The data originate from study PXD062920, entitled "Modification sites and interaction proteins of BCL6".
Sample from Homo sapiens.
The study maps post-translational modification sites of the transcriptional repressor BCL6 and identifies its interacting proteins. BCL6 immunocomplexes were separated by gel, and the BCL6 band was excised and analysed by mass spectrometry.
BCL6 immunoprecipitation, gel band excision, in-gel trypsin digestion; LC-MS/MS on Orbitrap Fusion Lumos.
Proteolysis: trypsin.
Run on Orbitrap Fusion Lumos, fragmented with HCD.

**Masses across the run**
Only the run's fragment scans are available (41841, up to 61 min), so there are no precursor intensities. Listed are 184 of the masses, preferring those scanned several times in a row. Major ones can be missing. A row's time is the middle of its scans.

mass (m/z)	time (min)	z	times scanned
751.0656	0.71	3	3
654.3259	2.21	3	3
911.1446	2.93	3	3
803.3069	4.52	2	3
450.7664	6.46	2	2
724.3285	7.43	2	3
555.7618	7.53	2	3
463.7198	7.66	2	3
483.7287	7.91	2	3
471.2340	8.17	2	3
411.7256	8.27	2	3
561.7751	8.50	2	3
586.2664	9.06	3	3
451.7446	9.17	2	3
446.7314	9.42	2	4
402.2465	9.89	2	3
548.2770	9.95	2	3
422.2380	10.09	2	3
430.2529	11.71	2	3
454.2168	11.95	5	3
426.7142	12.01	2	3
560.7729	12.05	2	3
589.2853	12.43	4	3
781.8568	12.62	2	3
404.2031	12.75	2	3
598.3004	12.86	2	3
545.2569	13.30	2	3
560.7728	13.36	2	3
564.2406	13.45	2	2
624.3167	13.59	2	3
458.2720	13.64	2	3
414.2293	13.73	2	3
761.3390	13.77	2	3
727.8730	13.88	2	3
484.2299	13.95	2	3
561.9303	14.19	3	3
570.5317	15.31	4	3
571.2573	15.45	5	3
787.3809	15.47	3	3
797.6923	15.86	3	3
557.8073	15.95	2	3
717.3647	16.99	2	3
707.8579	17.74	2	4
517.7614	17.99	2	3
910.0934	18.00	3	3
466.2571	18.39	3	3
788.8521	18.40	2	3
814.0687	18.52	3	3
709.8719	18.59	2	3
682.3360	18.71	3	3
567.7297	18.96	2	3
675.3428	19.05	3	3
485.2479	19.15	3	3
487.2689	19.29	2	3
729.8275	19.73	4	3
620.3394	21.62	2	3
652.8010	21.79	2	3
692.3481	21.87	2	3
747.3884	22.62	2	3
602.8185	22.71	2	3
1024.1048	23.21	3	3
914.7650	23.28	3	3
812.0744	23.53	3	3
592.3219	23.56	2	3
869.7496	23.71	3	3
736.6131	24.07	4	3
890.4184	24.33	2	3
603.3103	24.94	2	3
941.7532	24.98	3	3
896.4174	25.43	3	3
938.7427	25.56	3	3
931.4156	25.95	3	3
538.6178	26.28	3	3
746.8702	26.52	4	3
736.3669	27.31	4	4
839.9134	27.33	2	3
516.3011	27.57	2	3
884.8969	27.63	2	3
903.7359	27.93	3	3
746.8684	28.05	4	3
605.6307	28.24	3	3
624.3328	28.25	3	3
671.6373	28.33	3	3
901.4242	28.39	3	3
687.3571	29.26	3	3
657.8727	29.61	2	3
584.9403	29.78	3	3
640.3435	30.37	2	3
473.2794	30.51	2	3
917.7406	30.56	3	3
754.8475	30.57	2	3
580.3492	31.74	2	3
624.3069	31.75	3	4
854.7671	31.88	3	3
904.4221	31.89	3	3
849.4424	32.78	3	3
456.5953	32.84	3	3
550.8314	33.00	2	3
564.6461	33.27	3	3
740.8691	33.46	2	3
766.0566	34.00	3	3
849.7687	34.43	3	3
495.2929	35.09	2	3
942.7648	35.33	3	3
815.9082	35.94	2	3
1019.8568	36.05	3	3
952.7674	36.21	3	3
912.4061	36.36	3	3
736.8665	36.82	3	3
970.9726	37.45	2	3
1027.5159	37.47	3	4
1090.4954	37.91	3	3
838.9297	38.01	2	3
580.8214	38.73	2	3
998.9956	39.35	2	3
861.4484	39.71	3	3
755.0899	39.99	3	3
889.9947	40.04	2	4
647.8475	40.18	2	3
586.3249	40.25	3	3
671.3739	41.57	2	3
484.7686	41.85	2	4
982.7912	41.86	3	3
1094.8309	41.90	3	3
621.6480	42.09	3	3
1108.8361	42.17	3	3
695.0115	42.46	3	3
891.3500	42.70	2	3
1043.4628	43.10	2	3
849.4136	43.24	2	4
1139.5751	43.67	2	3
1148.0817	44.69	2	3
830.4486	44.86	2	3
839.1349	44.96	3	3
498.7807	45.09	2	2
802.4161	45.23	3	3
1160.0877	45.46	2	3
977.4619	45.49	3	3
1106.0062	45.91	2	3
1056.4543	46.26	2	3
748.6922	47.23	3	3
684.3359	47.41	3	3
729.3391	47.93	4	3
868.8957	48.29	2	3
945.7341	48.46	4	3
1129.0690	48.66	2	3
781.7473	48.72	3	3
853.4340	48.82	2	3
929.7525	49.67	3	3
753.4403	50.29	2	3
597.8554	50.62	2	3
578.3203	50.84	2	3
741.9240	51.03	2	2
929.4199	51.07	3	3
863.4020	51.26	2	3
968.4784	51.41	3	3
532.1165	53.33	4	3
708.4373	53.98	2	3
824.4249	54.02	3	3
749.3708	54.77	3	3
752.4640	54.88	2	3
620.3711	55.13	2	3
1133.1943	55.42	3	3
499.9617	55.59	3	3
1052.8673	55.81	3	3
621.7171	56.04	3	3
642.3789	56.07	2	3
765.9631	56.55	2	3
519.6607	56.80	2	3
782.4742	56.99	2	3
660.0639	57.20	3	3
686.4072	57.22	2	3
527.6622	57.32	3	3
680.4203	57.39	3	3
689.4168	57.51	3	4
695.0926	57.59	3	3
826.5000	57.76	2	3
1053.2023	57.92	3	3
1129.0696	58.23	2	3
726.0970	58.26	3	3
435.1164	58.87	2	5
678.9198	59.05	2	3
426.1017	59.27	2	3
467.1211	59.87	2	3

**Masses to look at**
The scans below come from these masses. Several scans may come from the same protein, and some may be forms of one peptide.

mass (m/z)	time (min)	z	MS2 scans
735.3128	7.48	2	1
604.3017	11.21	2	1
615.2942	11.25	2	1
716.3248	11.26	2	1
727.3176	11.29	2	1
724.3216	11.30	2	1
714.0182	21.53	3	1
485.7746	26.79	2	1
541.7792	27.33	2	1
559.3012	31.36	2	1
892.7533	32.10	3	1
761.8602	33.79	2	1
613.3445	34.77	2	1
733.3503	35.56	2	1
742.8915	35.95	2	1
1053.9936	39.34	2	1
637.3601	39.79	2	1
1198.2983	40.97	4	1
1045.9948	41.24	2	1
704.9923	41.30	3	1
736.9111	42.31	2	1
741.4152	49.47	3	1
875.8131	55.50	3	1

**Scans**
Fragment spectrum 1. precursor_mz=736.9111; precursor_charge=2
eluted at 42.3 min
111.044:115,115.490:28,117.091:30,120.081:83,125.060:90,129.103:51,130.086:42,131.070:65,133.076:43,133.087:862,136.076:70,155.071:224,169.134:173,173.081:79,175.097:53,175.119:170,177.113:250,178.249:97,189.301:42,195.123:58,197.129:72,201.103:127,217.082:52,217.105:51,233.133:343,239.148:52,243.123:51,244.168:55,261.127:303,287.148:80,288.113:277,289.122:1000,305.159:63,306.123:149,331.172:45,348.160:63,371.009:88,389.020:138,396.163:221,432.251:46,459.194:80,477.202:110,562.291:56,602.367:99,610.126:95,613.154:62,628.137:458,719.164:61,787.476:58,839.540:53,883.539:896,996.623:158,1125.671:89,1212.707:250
Interpreted peaks:
175.119	y1 +R
432.251	y4 +SGI
602.367	y6 +GI
883.539	y9 +PAL
996.623	y10 +L
1125.671	y11 +E
1212.707	y12 +S
261.127	b2 +M[Oxidation]L
348.160	b3 +S
477.202	b4 +E
197.129	b2-CH4SO
459.194	b4-H2O
233.133	a2
Sequences that fit: {"M[Oxidation]LSELPALGISGIR": 0.99}
From: Ribosomal biogenesis protein LAS1L (LAS1L, Q9Y4W2)

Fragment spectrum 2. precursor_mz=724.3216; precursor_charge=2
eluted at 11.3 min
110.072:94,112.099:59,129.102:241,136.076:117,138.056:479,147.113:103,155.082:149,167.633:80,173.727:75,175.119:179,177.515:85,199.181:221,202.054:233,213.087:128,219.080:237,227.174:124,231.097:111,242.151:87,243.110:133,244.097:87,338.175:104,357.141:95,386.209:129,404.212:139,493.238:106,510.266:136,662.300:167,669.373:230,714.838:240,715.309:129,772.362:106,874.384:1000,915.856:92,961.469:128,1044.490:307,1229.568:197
Interpreted peaks:
147.113	y1 +K
404.212	y3 +QE
662.300	y5 +EE
874.384	y7 +PD
1044.490	y9 +GL
1229.568	y11 +GQ
219.080	b2 +AM[Oxidation]
129.102	y1-H2O
155.082	b2-CH4SO
510.266	b6-CH4SO
243.110	int GQG
Sequences that fit: {"AM[Oxidation]GQGLPDEEQEK": 0.99}
From: Ribosomal biogenesis protein LAS1L (LAS1L, Q9Y4W2)

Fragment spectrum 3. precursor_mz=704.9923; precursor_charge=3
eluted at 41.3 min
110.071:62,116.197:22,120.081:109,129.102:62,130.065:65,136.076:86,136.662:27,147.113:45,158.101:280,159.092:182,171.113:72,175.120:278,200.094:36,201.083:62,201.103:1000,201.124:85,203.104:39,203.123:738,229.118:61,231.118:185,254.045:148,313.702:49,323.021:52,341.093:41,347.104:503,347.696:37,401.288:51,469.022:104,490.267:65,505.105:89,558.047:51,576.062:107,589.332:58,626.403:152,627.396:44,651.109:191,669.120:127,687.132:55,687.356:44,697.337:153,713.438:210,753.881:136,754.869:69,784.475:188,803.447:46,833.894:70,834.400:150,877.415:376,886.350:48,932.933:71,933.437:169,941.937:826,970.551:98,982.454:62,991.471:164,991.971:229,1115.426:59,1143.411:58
Interpreted peaks: none made
Sequences that fit: no confident match

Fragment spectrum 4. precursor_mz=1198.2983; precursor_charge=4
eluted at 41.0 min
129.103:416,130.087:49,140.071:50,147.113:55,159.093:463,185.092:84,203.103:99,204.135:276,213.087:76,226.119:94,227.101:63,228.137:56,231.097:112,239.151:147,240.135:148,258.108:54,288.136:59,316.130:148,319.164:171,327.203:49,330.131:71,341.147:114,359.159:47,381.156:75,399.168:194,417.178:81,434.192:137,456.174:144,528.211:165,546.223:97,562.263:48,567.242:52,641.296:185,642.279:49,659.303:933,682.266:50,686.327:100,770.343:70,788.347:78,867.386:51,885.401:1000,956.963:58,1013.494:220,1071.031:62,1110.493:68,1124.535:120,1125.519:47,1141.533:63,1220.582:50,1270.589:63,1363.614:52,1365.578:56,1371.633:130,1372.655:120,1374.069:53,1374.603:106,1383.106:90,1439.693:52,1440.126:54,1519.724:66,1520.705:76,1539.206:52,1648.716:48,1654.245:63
Interpreted peaks:
147.113	y1 +K
204.135	y2 +G
319.164	y3 +D
434.192	y4 +D
885.401	y8
1013.494	y9 +K
1141.533	y10 +Q
1270.589	y11 +E
1371.633	y12 +T
686.327	y12++
956.963	y17++
1520.705	y38+++
231.097	b2 +ET
417.178	b3 +W
546.223	b4 +E
659.303	b5 +L
788.347	b6 +E
1220.582	b9 +EFR
1519.724	b12 +EGI
1383.106	b22++
129.103	y1-H2O
130.087	y1-NH3
642.279	y6-NH3
867.386	y8-H2O
1124.535	y10-NH3
562.263	y10-H2O++
213.087	b2-H2O
399.168	b3-H2O
528.211	b4-H2O
641.296	b5-H2O
770.343	b6-H2O
1374.069	b22-H2O++
203.103	a2
226.119	int PQ
227.101	int PE
228.137	int NI
258.108	int QE
288.136	int TW
316.130	int WE
327.203	int NIV
330.131	int VDD
341.147	int PQD
359.159	int TEQ
456.174	int PQDD
567.242	int PEPQD
682.266	int PEPQDD
159.093	W immonium
Sequences that fit: {"ETWELEEFREGIEEEDQEEDKNIVVDDITEQKPEPQDDGK": 0.90}
From: Ribosomal biogenesis protein LAS1L (LAS1L, Q9Y4W2)

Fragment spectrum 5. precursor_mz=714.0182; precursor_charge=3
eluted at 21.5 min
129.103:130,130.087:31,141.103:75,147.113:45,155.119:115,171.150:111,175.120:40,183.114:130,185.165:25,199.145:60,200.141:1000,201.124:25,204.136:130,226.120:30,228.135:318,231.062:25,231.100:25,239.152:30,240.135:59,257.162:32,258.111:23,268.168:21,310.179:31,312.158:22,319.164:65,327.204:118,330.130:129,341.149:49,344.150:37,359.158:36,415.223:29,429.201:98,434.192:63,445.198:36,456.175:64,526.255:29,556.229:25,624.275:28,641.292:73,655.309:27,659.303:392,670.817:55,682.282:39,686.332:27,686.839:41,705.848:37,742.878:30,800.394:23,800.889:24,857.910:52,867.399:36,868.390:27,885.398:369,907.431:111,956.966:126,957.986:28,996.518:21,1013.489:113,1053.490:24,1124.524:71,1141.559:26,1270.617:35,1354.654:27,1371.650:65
Against scan 4, the neutral mass is about 2650.13 Da lighter. Recurring here: that scan's y3, y4, y8, y9, y11, y12, y12++ and y17++.
Interpreted peaks:
147.113	y1 +K
204.136	y2 +G
319.164	y3 +D
434.192	y4 +D
659.303	y6 +PQ
885.398	y8 +PE
1013.489	y9 +K
1141.559	y10 +Q
1270.617	y11 +E
1371.650	y12 +T
686.332	y12++
742.878	y13++ +I
800.394	y14++ +D
857.910	y15++ +D
907.431	y16++ +V
956.966	y17++ +V
228.135	b2 +NI
327.204	b3 +V
129.103	y1-H2O
130.087	y1-NH3
641.292	y6-H2O
867.399	y8-H2O
1124.524	y10-NH3
310.179	b3-NH3
200.141	a2
171.150	int VV-CO
199.145	int VV
226.120	int PQ
231.062	int DD
231.100	int TE
257.162	int QK
258.111	int EQ
330.130	int VDD
341.149	int PQD
344.150	int DDI
359.158	int TEQ
429.201	int VVDD
445.198	int DDIT
456.175	int PQDD
686.839	y12++ M+1
800.889	y14++ M+1
Sequences that fit: {"NIVVDDITEQKPEPQDDGK": 0.99}
From: Ribosomal biogenesis protein LAS1L (LAS1L, Q9Y4W2)

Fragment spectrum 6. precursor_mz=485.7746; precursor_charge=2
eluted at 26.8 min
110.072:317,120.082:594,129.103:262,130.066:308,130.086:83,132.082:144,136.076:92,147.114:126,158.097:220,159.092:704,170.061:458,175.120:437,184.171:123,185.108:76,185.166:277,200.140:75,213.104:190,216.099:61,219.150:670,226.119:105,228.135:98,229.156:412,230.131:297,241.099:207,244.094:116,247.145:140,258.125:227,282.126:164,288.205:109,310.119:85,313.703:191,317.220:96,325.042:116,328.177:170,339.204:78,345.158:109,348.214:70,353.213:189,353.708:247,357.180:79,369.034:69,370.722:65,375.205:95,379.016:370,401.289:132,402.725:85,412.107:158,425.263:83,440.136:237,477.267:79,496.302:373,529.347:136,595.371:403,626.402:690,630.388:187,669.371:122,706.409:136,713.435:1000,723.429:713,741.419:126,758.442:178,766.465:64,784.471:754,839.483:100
Interpreted peaks:
175.120	y1 +R
288.205	y2 +L
401.289	y3 +L
529.347	y4 +Q
626.402	y5 +P
313.703	y5++
713.435	y6 +S
784.471	y7 +A
258.125	b2 +WA
345.158	b3 +S
348.214	y6-H2O++
766.465	y7-H2O
230.131	a2
477.267	precursor-NH3++
339.204	int PQL
159.092	W immonium
Sequences that fit: {"WASPQLLR": 0.99}
From: Ribosomal biogenesis protein LAS1L (LAS1L, Q9Y4W2)

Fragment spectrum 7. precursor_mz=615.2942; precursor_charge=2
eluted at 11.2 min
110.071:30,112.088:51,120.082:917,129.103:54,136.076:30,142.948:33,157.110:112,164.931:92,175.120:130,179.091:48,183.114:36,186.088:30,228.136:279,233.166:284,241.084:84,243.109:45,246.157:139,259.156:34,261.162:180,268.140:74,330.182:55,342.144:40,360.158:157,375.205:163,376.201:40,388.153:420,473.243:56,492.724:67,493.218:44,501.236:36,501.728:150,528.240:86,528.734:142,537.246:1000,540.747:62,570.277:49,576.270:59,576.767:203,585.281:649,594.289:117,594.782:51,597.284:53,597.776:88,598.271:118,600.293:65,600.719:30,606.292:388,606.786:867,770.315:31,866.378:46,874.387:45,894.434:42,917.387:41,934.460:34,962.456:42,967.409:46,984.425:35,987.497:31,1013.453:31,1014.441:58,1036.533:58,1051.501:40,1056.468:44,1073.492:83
Interpreted peaks: none made
Sequences that fit: no peptide assigned

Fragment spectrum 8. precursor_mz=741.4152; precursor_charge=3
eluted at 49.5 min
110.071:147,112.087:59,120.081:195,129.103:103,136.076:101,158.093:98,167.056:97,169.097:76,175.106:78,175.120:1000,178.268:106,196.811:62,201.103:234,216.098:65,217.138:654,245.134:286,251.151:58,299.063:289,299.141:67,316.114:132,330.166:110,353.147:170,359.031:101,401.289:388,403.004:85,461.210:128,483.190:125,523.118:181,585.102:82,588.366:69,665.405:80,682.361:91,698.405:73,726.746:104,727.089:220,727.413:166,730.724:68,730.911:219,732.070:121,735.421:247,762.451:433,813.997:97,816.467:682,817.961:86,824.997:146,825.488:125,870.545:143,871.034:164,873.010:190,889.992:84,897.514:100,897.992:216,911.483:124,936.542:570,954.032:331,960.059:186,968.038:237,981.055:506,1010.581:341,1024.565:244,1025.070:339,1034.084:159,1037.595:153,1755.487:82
Interpreted peaks:
175.120	y1 +R
401.289	y3 +IL
665.405	y5 +TY
762.451	y6 +P
813.997	y15++
870.545	y16++ +L
245.134	b2 +ML
483.190	b4 +SE[Cation:Na]
730.911	b14++
911.483	b17++ +PTY
968.038	b18++ +I
1024.565	b19++ +L
158.093	y1-NH3
981.055	y18-NH3++
1037.595	y19-NH3++
217.138	a2
735.421	precursor-H2O+++
169.097	int PA
112.087	R-NH3 immonium
136.076	Y immonium
1025.070	b19++ M+1
Sequences that fit: {"MLSELPALGISGIRPTYILR with a sodium ion in place of a proton (+21.982 Da) (unlocalised)": 0.40}
From: Ribosomal biogenesis protein LAS1L (LAS1L, Q9Y4W2), if the peptide is right

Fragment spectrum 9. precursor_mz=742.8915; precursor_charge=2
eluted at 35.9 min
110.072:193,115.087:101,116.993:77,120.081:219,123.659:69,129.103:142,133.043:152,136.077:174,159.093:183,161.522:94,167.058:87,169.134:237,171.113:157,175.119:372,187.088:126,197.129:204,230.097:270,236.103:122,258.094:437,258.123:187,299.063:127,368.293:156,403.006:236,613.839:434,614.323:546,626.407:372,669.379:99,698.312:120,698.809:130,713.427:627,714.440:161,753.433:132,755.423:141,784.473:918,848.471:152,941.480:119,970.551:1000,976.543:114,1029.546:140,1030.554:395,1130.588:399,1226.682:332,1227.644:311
Relative to scan 6, the neutral mass is about 514.23 Da heavier. The peaks in common include scan 6's y1, y5, y6 and y7.
Interpreted peaks:
175.119	y1 +R
626.407	y5
713.427	y6 +S
784.473	y7 +A
970.551	y8 +W
1130.588	y9 +C[Carbamidomethyl]
1227.644	y10 +P
614.323	y10++
171.113	b2 +LG
230.097	int PC[Carbamidomethyl]-CO
258.094	int PC[Carbamidomethyl]
133.043	C(cam) immonium
159.093	W immonium
Sequences that fit: {"LGSPC[Carbamidomethyl]WASPQLLR": 0.99}
From: Ribosomal biogenesis protein LAS1L (LAS1L, Q9Y4W2)

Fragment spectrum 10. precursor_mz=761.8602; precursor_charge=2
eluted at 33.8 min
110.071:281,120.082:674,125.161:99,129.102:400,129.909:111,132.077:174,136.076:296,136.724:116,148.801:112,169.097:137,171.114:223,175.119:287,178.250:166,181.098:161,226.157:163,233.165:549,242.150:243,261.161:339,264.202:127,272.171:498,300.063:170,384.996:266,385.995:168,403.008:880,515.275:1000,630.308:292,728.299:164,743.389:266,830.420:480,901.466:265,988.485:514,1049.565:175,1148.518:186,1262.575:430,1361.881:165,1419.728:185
Interpreted peaks: none made
Sequences that fit: no reliable match

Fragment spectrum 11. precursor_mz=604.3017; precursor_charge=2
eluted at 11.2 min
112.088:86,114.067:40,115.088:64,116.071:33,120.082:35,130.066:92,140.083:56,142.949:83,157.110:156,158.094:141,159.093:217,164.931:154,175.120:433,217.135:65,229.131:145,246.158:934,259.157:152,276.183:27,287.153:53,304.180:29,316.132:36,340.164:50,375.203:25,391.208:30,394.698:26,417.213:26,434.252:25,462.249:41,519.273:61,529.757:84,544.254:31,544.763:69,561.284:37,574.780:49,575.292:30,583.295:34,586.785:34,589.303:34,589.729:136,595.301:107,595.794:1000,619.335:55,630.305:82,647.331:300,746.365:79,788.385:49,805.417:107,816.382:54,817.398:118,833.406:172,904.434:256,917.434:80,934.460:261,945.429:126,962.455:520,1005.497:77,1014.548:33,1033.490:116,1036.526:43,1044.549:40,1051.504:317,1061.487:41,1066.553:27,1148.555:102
Interpreted peaks:
175.120	y1 +R
246.158	y2 +A
375.203	y3 +E
561.284	y4 +W
746.365	y6 +GQ
817.398	y7 +A
904.434	y8 +S
1051.504	y9 +F
304.180	b2 +RF
391.208	b3 +S
462.249	b4 +A
519.273	b5 +G
647.331	b6 +Q
833.406	b7 +W
417.213	b7++
962.455	b8 +E
1033.490	b9 +A
157.110	y1-H2O
158.094	y1-NH3
229.131	y2-NH3
544.254	y4-NH3
287.153	b2-NH3
630.305	b6-NH3
816.382	b7-NH3
945.429	b8-NH3
276.183	a2
434.252	a4
619.335	a6
805.417	a7
934.460	a8
1005.497	a9
595.301	precursor-H2O++
595.794	precursor-NH3++
316.132	int WE
112.088	R-NH3 immonium
120.082	F immonium
159.093	W immonium
Sequences that fit: {"RFSAGQWEAR": 0.99}
From: Ribosomal biogenesis protein LAS1L (LAS1L, Q9Y4W2)

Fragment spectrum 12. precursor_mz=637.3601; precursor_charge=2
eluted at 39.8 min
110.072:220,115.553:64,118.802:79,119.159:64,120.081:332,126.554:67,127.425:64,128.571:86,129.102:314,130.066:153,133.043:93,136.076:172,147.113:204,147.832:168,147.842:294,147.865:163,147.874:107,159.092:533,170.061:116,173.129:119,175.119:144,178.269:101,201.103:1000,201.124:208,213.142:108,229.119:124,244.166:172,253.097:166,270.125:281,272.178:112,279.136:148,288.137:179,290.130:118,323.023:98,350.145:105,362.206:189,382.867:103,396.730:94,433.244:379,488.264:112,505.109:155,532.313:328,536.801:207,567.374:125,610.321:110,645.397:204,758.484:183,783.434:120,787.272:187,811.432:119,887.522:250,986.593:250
Interpreted peaks:
147.113	y1 +K
362.206	y3 +NT
433.244	y4 +A
532.313	y5 +V
645.397	y6 +I
758.484	y7 +L
887.522	y8 +E
986.593	y9 +V
288.137	b2 +WT
129.102	y1-H2O
270.125	b2-H2O
159.092	W immonium
Sequences that fit: {"WTVELIVANTK": 0.99}
From: Ribosomal biogenesis protein LAS1L (LAS1L, Q9Y4W2)

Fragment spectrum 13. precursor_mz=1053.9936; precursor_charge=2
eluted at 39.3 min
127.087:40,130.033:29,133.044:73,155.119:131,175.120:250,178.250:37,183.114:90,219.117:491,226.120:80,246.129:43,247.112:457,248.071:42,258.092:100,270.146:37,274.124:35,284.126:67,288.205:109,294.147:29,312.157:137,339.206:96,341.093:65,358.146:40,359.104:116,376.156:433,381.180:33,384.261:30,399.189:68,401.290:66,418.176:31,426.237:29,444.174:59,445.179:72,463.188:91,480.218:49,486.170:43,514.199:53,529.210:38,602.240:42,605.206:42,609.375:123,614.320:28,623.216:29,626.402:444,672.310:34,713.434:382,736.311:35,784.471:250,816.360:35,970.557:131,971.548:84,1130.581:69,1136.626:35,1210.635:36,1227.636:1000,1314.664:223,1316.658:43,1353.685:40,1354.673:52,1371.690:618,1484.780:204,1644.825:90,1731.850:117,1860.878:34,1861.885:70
Relative to scan 9, the neutral mass is about 622.20 Da heavier. Recurring here: that scan's y1, y5, y6, y7, y8, y9, y10 and y10++.
Interpreted peaks:
175.120	y1 +R
288.205	y2 +L
401.290	y3 +L
626.402	y5 +PQ
713.434	y6 +S
784.471	y7 +A
970.557	y8 +W
1130.581	y9 +C[Carbamidomethyl]
1227.636	y10 +P
614.320	y10++
1314.664	y11 +S
1371.690	y12 +G
1484.780	y13 +L
1731.850	y15 +SC[Carbamidomethyl]
1860.878	y16 +E
247.112	b2 +M[Oxidation]V
376.156	b3 +E
463.188	b4 +S
623.216	b5 +C[Carbamidomethyl]
736.311	b6 +L
384.261	y3-NH3
609.375	y5-NH3
1353.685	y12-H2O
1354.673	y12-NH3
183.114	b2-CH4SO
312.157	b3-CH4SO
358.146	b3-H2O
399.189	b4-CH4SO
445.179	b4-H2O
605.206	b5-H2O
672.310	b6-CH4SO
816.360	b8-CH4SO
219.117	a2
226.120	int PQ
246.129	int C[Carbamidomethyl]L-CO
248.071	int SC[Carbamidomethyl]
258.092	int PC[Carbamidomethyl]
274.124	int C[Carbamidomethyl]L
339.206	int PQL
418.176	int SC[Carbamidomethyl]LG
426.237	int SPQL
444.174	int PC[Carbamidomethyl]W
602.240	int PC[Carbamidomethyl]WAS
133.044	C(cam) immonium
1861.885	y16 M+1
Sequences that fit: {"M[Oxidation]VESC[Carbamidomethyl]LGSPC[Carbamidomethyl]WASPQLLR": 0.99}
From: Ribosomal biogenesis protein LAS1L (LAS1L, Q9Y4W2)

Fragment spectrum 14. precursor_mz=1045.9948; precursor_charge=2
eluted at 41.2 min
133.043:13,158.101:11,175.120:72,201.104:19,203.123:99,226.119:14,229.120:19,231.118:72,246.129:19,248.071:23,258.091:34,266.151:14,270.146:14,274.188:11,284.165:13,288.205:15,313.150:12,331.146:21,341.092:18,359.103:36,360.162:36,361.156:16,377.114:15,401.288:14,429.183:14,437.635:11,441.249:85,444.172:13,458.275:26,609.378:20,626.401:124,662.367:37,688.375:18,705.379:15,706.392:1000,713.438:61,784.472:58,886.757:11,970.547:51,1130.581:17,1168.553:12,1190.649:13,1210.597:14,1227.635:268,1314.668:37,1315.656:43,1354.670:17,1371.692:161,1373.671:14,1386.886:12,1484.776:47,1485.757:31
Relative to scan 13, the neutral mass is about 16.00 Da lighter. The peaks in common include that scan's y6, y7, y8, y9, y10, y11, y12 and y13. Moved by the same mass: that scan's b2 to 231.118, b3 to 360.162.
Interpreted peaks:
175.120	y1 +R
288.205	y2 +L
401.288	y3 +L
626.401	y5 +PQ
713.438	y6 +S
784.472	y7 +A
970.547	y8 +W
1130.581	y9 +C[Carbamidomethyl]
1227.635	y10 +P
1314.668	y11 +S
1371.692	y12 +G
1484.776	y13 +L
231.118	b2 +MV
360.162	b3 +E
609.378	y5-NH3
1210.597	y10-NH3
1354.670	y12-NH3
429.183	b4-H2O
203.123	a2
226.119	int PQ
229.120	int VE
248.071	int SC[Carbamidomethyl]
258.091	int PC[Carbamidomethyl]
313.150	int SPQ
331.146	int C[Carbamidomethyl]LG
359.103	int ESC[Carbamidomethyl]-H2O
361.156	int SC[Carbamidomethyl]L
377.114	int ESC[Carbamidomethyl]
444.172	int PC[Carbamidomethyl]W
133.043	C(cam) immonium
Sequences that fit: {"MVESC[Carbamidomethyl]LGSPC[Carbamidomethyl]WASPQLLR": 0.99}
From: Ribosomal biogenesis protein LAS1L (LAS1L, Q9Y4W2)

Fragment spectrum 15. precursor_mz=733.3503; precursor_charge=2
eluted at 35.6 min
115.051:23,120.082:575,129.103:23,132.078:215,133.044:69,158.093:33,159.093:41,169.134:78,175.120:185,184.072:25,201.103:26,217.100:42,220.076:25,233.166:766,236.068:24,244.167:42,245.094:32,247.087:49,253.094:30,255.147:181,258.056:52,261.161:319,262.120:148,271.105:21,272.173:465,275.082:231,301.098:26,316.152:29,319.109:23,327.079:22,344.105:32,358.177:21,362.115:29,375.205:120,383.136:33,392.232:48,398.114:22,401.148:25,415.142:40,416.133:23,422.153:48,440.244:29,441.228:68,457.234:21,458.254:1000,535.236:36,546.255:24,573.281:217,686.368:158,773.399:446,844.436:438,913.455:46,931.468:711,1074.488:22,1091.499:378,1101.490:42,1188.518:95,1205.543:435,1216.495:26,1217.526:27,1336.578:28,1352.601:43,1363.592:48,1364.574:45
Interpreted peaks:
175.120	y1 +R
272.173	y2 +P
458.254	y3 +W
573.281	y4 +D
686.368	y5 +L
773.399	y6 +S
844.436	y7 +A
931.468	y8 +S
1091.499	y9 +C[Carbamidomethyl]
546.255	y9++
1205.543	y10 +N
1352.601	y11 +F
261.161	b2 +LF
375.205	b3 +N
535.236	b4 +C[Carbamidomethyl]
158.093	y1-NH3
255.147	y2-NH3
440.244	y3-H2O
441.228	y3-NH3
913.455	y8-H2O
457.234	y8-H2O++
1188.518	y10-NH3
358.177	b3-NH3
233.166	a2
247.087	int NC[Carbamidomethyl]-CO
262.120	int FN
275.082	int NC[Carbamidomethyl]
301.098	int C[Carbamidomethyl]SA-H2O
316.152	int SLD
319.109	int C[Carbamidomethyl]SA
344.105	int NC[Carbamidomethyl]S-H2O
362.115	int NC[Carbamidomethyl]S
422.153	int FNC[Carbamidomethyl]
120.082	F immonium
133.044	C(cam) immonium
159.093	W immonium
Sequences that fit: {"LFNC[Carbamidomethyl]SASLDWPR": 0.99}
From: Ribosomal biogenesis protein LAS1L (LAS1L, Q9Y4W2)

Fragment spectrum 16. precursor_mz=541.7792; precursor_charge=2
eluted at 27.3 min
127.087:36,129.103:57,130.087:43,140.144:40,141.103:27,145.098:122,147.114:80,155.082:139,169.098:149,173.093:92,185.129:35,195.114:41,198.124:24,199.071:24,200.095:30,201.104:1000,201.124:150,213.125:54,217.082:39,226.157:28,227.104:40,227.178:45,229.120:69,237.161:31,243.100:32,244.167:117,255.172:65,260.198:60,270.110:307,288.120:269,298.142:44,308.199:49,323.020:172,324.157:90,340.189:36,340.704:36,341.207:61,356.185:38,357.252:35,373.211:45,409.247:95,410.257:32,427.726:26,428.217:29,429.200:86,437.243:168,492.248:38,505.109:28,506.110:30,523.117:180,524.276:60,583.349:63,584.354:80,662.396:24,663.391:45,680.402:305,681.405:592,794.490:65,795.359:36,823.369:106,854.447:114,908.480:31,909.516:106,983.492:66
Interpreted peaks:
147.114	y1 +K
260.198	y2 +L
854.447	y7
427.726	y7++
983.492	y8 +E
492.248	y8++
229.120	b2 +VE
823.369	b7
129.103	y1-H2O
130.087	y1-NH3
201.124	a2
Sequences that fit: {"VEC[Carbamidomethyl]VLAELK and a sodium ion in place of a proton (+21.982 Da), position not fixed by the fragments": 0.40}
From: Ribosomal biogenesis protein LAS1L (LAS1L, Q9Y4W2), if the peptide is right

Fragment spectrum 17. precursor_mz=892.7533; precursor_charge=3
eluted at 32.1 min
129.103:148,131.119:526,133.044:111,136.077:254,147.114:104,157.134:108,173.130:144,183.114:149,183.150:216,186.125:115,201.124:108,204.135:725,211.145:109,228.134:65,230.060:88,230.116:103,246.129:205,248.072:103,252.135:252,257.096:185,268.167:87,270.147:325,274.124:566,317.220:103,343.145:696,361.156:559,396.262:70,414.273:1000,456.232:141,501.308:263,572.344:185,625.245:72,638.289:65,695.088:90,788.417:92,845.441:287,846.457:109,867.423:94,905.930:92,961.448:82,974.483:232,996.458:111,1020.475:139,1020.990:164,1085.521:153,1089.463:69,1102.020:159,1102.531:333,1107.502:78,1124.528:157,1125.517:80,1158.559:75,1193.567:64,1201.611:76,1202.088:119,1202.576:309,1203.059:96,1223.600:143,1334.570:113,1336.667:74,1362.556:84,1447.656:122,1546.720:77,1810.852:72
Interpreted peaks:
147.114	y1 +K
204.135	y2 +G
317.220	y3 +I
414.273	y4 +P
501.308	y5 +S
572.344	y6 +A
788.417	y8 +SE
845.441	y9 +G
996.458	y10 +E[Cation:Na]
1124.528	y11 +Q
1223.600	y12 +V
1810.852	y18
905.930	y18++
1020.475	y20++ +TQ
1102.020	y21++ +Y
1158.559	y22++ +I
274.124	b2 +IC[Carbamidomethyl]
361.156	b3 +S
129.103	y1-H2O
186.125	y2-H2O
396.262	y4-H2O
1107.502	y11-NH3
961.448	y19-NH3++
1193.567	y23-NH3++
343.145	b3-H2O
456.232	b4-H2O
246.129	a2
173.130	int SI-CO
183.114	int SI-H2O
183.150	int PI-CO
201.124	int SI
211.145	int PI
228.134	int VQ
230.060	int C[Carbamidomethyl]S-H2O
230.116	int TQ
248.072	int C[Carbamidomethyl]S
268.167	int PIG
133.044	C(cam) immonium
136.077	Y immonium
1102.531	y21++ M+1
Sequences that fit: {"IC[Carbamidomethyl]SIYTQSGENSLVQEGSEASPIGK with a sodium ion in place of a proton (+21.982 Da) (unlocalised)": 0.90}
From: Ribosomal biogenesis protein LAS1L (LAS1L, Q9Y4W2)

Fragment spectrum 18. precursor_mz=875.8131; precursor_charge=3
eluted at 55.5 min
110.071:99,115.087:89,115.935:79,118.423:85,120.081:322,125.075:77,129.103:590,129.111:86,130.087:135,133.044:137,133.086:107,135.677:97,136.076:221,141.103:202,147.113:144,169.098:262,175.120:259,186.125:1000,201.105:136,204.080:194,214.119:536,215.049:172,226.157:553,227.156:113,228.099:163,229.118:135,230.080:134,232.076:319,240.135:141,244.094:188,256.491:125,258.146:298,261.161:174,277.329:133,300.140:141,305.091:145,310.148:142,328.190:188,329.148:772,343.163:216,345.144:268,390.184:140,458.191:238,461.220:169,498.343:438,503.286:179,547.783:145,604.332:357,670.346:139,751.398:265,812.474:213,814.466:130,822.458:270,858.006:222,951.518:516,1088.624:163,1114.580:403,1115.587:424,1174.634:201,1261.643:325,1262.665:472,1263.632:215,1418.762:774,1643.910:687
Interpreted peaks:
175.120	y1 +R
498.343	y4 +PLL
812.474	y6 +WQ
1174.634	y9 +SQF
1418.762	y11 +PF
1643.910	y13 +PK
822.458	y13++
214.119	b2 +NV
329.148	b3 +D
604.332	b11++
186.125	a2
328.190	int VDL
343.163	int DLN
458.191	int DLND
120.081	F immonium
Sequences that fit: {"NVDLNDVLVPKPFSQFWQPLLR": 0.90}
From: Ribosomal biogenesis protein LAS1L (LAS1L, Q9Y4W2)

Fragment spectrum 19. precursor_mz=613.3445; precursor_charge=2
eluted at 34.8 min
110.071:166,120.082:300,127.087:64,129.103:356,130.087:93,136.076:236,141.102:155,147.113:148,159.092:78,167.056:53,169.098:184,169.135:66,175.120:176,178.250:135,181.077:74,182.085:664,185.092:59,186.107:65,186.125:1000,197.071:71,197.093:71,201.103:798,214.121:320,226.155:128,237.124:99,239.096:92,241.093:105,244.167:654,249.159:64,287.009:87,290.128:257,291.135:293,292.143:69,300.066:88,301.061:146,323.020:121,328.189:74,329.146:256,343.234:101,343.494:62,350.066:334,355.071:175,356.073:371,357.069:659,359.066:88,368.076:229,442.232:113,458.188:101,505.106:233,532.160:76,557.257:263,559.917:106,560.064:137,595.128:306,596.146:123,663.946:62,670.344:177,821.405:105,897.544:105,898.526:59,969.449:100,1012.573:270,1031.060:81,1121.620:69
Against scan 18, this peptide measures about 1399.74 Da lighter. Recurring here: that scan's b2 and b3. Shifted by that mass: that scan's y13 to 244.167 (y2 here).
Interpreted peaks:
147.113	y1 +K
244.167	y2 +P
343.234	y3 +V
897.544	y8
1012.573	y9 +D
214.121	b2 +NV
329.146	b3 +D
442.232	b4 +L
129.103	y1-H2O
130.087	y1-NH3
226.155	y2-H2O
197.093	b2-NH3
186.125	a2
328.189	int VDL
458.188	int DLND
Sequences that fit: {"NVDLNDVLVPK": 0.99}
From: Ribosomal biogenesis protein LAS1L (LAS1L, Q9Y4W2)

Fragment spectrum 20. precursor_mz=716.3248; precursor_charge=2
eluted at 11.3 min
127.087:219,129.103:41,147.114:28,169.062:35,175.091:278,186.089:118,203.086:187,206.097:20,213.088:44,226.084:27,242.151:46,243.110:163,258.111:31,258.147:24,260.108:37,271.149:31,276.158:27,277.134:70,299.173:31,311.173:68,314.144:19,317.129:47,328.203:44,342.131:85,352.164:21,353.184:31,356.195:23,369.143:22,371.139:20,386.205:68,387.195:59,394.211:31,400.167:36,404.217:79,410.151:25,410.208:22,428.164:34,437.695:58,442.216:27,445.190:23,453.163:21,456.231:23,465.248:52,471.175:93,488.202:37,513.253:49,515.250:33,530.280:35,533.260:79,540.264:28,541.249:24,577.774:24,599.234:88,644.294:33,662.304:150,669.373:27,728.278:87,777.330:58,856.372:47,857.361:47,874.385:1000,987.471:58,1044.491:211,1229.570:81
Compared with scan 2, this peptide measures about 15.99 Da lighter. Shared peaks include that scan's y1, y3, y5, y7, y9 and y11. Moved by the same mass: scan 2's b2 to 203.086.
Interpreted peaks:
147.114	y1 +K
276.158	y2 +E
404.217	y3 +Q
533.260	y4 +E
662.304	y5 +E
777.330	y6 +D
874.385	y7 +P
437.695	y7++
987.471	y8 +L
1044.491	y9 +G
1229.570	y11 +GQ
203.086	b2 +AM
260.108	b3 +G
445.190	b5 +QG
129.103	y1-H2O
258.147	y2-H2O
386.205	y3-H2O
515.250	y4-H2O
644.294	y5-H2O
856.372	y7-H2O
857.361	y7-NH3
577.774	y10-H2O++
371.139	b4-NH3
428.164	b5-NH3
540.264	b6-H2O
541.249	b6-NH3
175.091	a2
186.089	int GQ
213.088	int PD
243.110	int GQG
258.111	int EQ
299.173	int QGL
317.129	int MGQ
342.131	int PDE
356.195	int GQGL
471.175	int PDEE
599.234	int PDEEQ
728.278	int PDEEQE
Sequences that fit: {"AMGQGLPDEEQEK": 0.99}
From: Ribosomal biogenesis protein LAS1L (LAS1L, Q9Y4W2)

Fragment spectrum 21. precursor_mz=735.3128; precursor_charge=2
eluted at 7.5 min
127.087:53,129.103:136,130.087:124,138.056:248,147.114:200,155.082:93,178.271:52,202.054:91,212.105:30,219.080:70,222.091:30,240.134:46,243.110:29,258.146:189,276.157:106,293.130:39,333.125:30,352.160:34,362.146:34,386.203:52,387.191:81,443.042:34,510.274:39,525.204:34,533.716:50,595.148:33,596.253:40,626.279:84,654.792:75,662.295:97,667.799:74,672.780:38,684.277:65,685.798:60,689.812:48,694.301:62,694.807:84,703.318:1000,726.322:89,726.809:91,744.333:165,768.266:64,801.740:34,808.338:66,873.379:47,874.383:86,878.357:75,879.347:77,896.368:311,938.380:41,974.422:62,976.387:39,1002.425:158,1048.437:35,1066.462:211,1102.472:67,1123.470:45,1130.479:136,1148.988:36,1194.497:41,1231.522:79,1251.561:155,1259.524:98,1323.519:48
Against scan 2, the neutral mass is about 21.98 Da heavier. The peaks in common include scan 2's b2, y1 and y5. Shifted by that mass: that scan's y7 to 896.368, y9 to 1066.462, y11 to 1251.561.
Interpreted peaks:
147.114	y1 +K
276.157	y2 +E
662.295	y5 +EEQ
896.368	y7 +PD[Cation:Na]
1066.462	y9 +GL
1251.561	y11 +GQ
626.279	y11++
219.080	b2 +AM[Oxidation]
808.338	b8
1323.519	b12
129.103	y1-H2O
130.087	y1-NH3
258.146	y2-H2O
386.203	y3-H2O
387.191	y3-NH3
878.357	y7-H2O
879.347	y7-NH3
155.082	b2-CH4SO
212.105	b3-CH4SO
744.333	b8-CH4SO
873.379	b9-CH4SO
1002.425	b10-CH4SO
1130.479	b11-CH4SO
1259.524	b12-CH4SO
703.318	precursor-CH4SO++
726.322	precursor-H2O++
726.809	precursor-NH3++
243.110	int GQG
333.125	int M[Oxidation]GQ
Sequences that fit: {"AM[Oxidation]GQGLPDEEQEK with a sodium ion in place of a proton (+21.982 Da) (unlocalised)": 0.90}
From: Ribosomal biogenesis protein LAS1L (LAS1L, Q9Y4W2)

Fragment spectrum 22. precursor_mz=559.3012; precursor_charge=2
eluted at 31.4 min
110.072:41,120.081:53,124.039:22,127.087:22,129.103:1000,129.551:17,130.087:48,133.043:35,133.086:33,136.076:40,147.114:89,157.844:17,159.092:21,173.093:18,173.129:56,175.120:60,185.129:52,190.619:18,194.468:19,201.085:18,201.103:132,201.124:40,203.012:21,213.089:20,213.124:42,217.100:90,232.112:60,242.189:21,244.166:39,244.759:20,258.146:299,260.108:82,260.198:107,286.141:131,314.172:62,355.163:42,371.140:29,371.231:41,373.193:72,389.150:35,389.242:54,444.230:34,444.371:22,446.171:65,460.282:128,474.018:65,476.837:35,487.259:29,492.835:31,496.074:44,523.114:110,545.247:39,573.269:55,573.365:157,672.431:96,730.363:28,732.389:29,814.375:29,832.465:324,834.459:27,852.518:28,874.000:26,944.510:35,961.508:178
Interpreted peaks:
147.114	y1 +K
260.198	y2 +L
389.242	y3 +E
460.282	y4 +A
573.365	y5 +L
672.431	y6 +V
832.465	y7 +C[Carbamidomethyl]
961.508	y8 +E
286.141	b2 +[Carbamidomethyl]-VE
446.171	b3 +C[Carbamidomethyl]
545.247	b4 +V
130.087	y1-NH3
242.189	y2-H2O
371.231	y3-H2O
129.103	a1
258.146	a2
185.129	int LA
232.112	int C[Carbamidomethyl]V-CO
260.108	int C[Carbamidomethyl]V
314.172	int LAE
371.140	int EC[Carbamidomethyl]V-H2O
373.193	int C[Carbamidomethyl]VL
389.150	int EC[Carbamidomethyl]V
444.230	int C[Carbamidomethyl]VLA
133.043	C(cam) immonium
Sequences that fit: {"[Carbamidomethyl]-VEC[Carbamidomethyl]VLAELK": 0.85}
From: Ribosomal biogenesis protein LAS1L (LAS1L, Q9Y4W2)

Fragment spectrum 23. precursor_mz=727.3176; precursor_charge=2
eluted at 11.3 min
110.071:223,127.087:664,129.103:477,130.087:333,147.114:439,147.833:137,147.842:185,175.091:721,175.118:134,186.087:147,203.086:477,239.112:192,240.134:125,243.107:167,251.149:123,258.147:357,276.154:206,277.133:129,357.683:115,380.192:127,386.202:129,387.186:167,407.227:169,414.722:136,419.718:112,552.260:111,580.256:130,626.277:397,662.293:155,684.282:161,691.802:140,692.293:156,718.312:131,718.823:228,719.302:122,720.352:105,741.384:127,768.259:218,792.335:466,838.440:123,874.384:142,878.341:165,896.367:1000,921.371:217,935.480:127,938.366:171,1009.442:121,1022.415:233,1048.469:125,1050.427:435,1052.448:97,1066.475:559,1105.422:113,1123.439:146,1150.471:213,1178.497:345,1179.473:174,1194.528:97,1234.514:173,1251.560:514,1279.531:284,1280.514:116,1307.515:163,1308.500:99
Against scan 21, this peptide measures about 15.99 Da lighter. The peaks in common include scan 21's y1, y2, y5, y7, y9, y11 and y11++. Moved by the same mass: that scan's b2 to 203.086, b8 to 792.335, b12 to 1307.515.
Interpreted peaks:
147.114	y1 +K
276.154	y2 +E
662.293	y5 +EEQ
896.367	y7 +PD[Cation:Na]
1009.442	y8 +L
1066.475	y9 +G
1194.528	y10 +Q
1251.560	y11 +G
626.277	y11++
691.802	y12++ +M
203.086	b2 +AM
792.335	b8
921.371	b9 +E
1050.427	b10 +E
1178.497	b11 +Q
1307.515	b12 +E
129.103	y1-H2O
130.087	y1-NH3
258.147	y2-H2O
386.202	y3-H2O
387.186	y3-NH3
878.341	y7-H2O
1048.469	y9-H2O
1234.514	y11-NH3
175.091	a2
1279.531	a12
718.312	precursor-H2O++
186.087	int GQ
Sequences that fit: {"AMGQGLPDEEQEK plus a sodium ion in place of a proton (+21.982 Da), site not determined": 0.90}
From: Ribosomal biogenesis protein LAS1L (LAS1L, Q9Y4W2)

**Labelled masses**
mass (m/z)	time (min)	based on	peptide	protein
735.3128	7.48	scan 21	AM[Oxidation]GQGLPDEEQEK, carrying a sodium ion in place of a proton (+21.982 Da) at an undetermined site	LAS1L
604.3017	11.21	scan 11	RFSAGQWEAR	LAS1L
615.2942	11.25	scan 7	unknown	-
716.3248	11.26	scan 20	AMGQGLPDEEQEK	LAS1L
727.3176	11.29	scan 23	AMGQGLPDEEQEK with a sodium ion in place of a proton (+21.982 Da) (unlocalised)	LAS1L
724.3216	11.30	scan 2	AM[Oxidation]GQGLPDEEQEK	LAS1L
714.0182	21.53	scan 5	NIVVDDITEQKPEPQDDGK	LAS1L
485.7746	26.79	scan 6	WASPQLLR	LAS1L
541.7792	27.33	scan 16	VEC[Carbamidomethyl]VLAELK with a sodium ion in place of a proton (+21.982 Da); the site is not settled (only a guess)	LAS1L, if the peptide is right
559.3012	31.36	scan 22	[Carbamidomethyl]-VEC[Carbamidomethyl]VLAELK	LAS1L
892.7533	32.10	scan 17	IC[Carbamidomethyl]SIYTQSGENSLVQEGSEASPIGK + a sodium ion in place of a proton (+21.982 Da) (site open)	LAS1L
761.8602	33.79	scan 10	unknown	-
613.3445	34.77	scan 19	NVDLNDVLVPK	LAS1L
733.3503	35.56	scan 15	LFNC[Carbamidomethyl]SASLDWPR	LAS1L
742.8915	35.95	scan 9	LGSPC[Carbamidomethyl]WASPQLLR	LAS1L
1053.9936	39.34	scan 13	M[Oxidation]VESC[Carbamidomethyl]LGSPC[Carbamidomethyl]WASPQLLR	LAS1L
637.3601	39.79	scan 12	WTVELIVANTK	LAS1L
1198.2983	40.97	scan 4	ETWELEEFREGIEEEDQEEDKNIVVDDITEQKPEPQDDGK	LAS1L
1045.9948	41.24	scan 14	MVESC[Carbamidomethyl]LGSPC[Carbamidomethyl]WASPQLLR	LAS1L
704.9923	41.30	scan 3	unknown	-
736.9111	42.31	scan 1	M[Oxidation]LSELPALGISGIR	LAS1L
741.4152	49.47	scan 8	MLSELPALGISGIRPTYILR plus a sodium ion in place of a proton (+21.982 Da), site not determined (only a guess)	LAS1L, if the peptide is right
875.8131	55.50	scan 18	NVDLNDVLVPKPFSQFWQPLLR	LAS1L

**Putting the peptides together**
- Scans 1, 2, 4, 5, 6, 9, 11, 12, 13, 14, 15, 17, 18, 19, 20, 21, 22 and 23: 14 peptides of Ribosomal biogenesis protein LAS1L (LAS1L, Q9Y4W2). These scans cover residues 195-234, 304-312, 366-387, 402-415, 422-432, 439-448, 453-482, 487-499 and 503-527 of its 734 residues. Scans 8 and 16 may belong here too.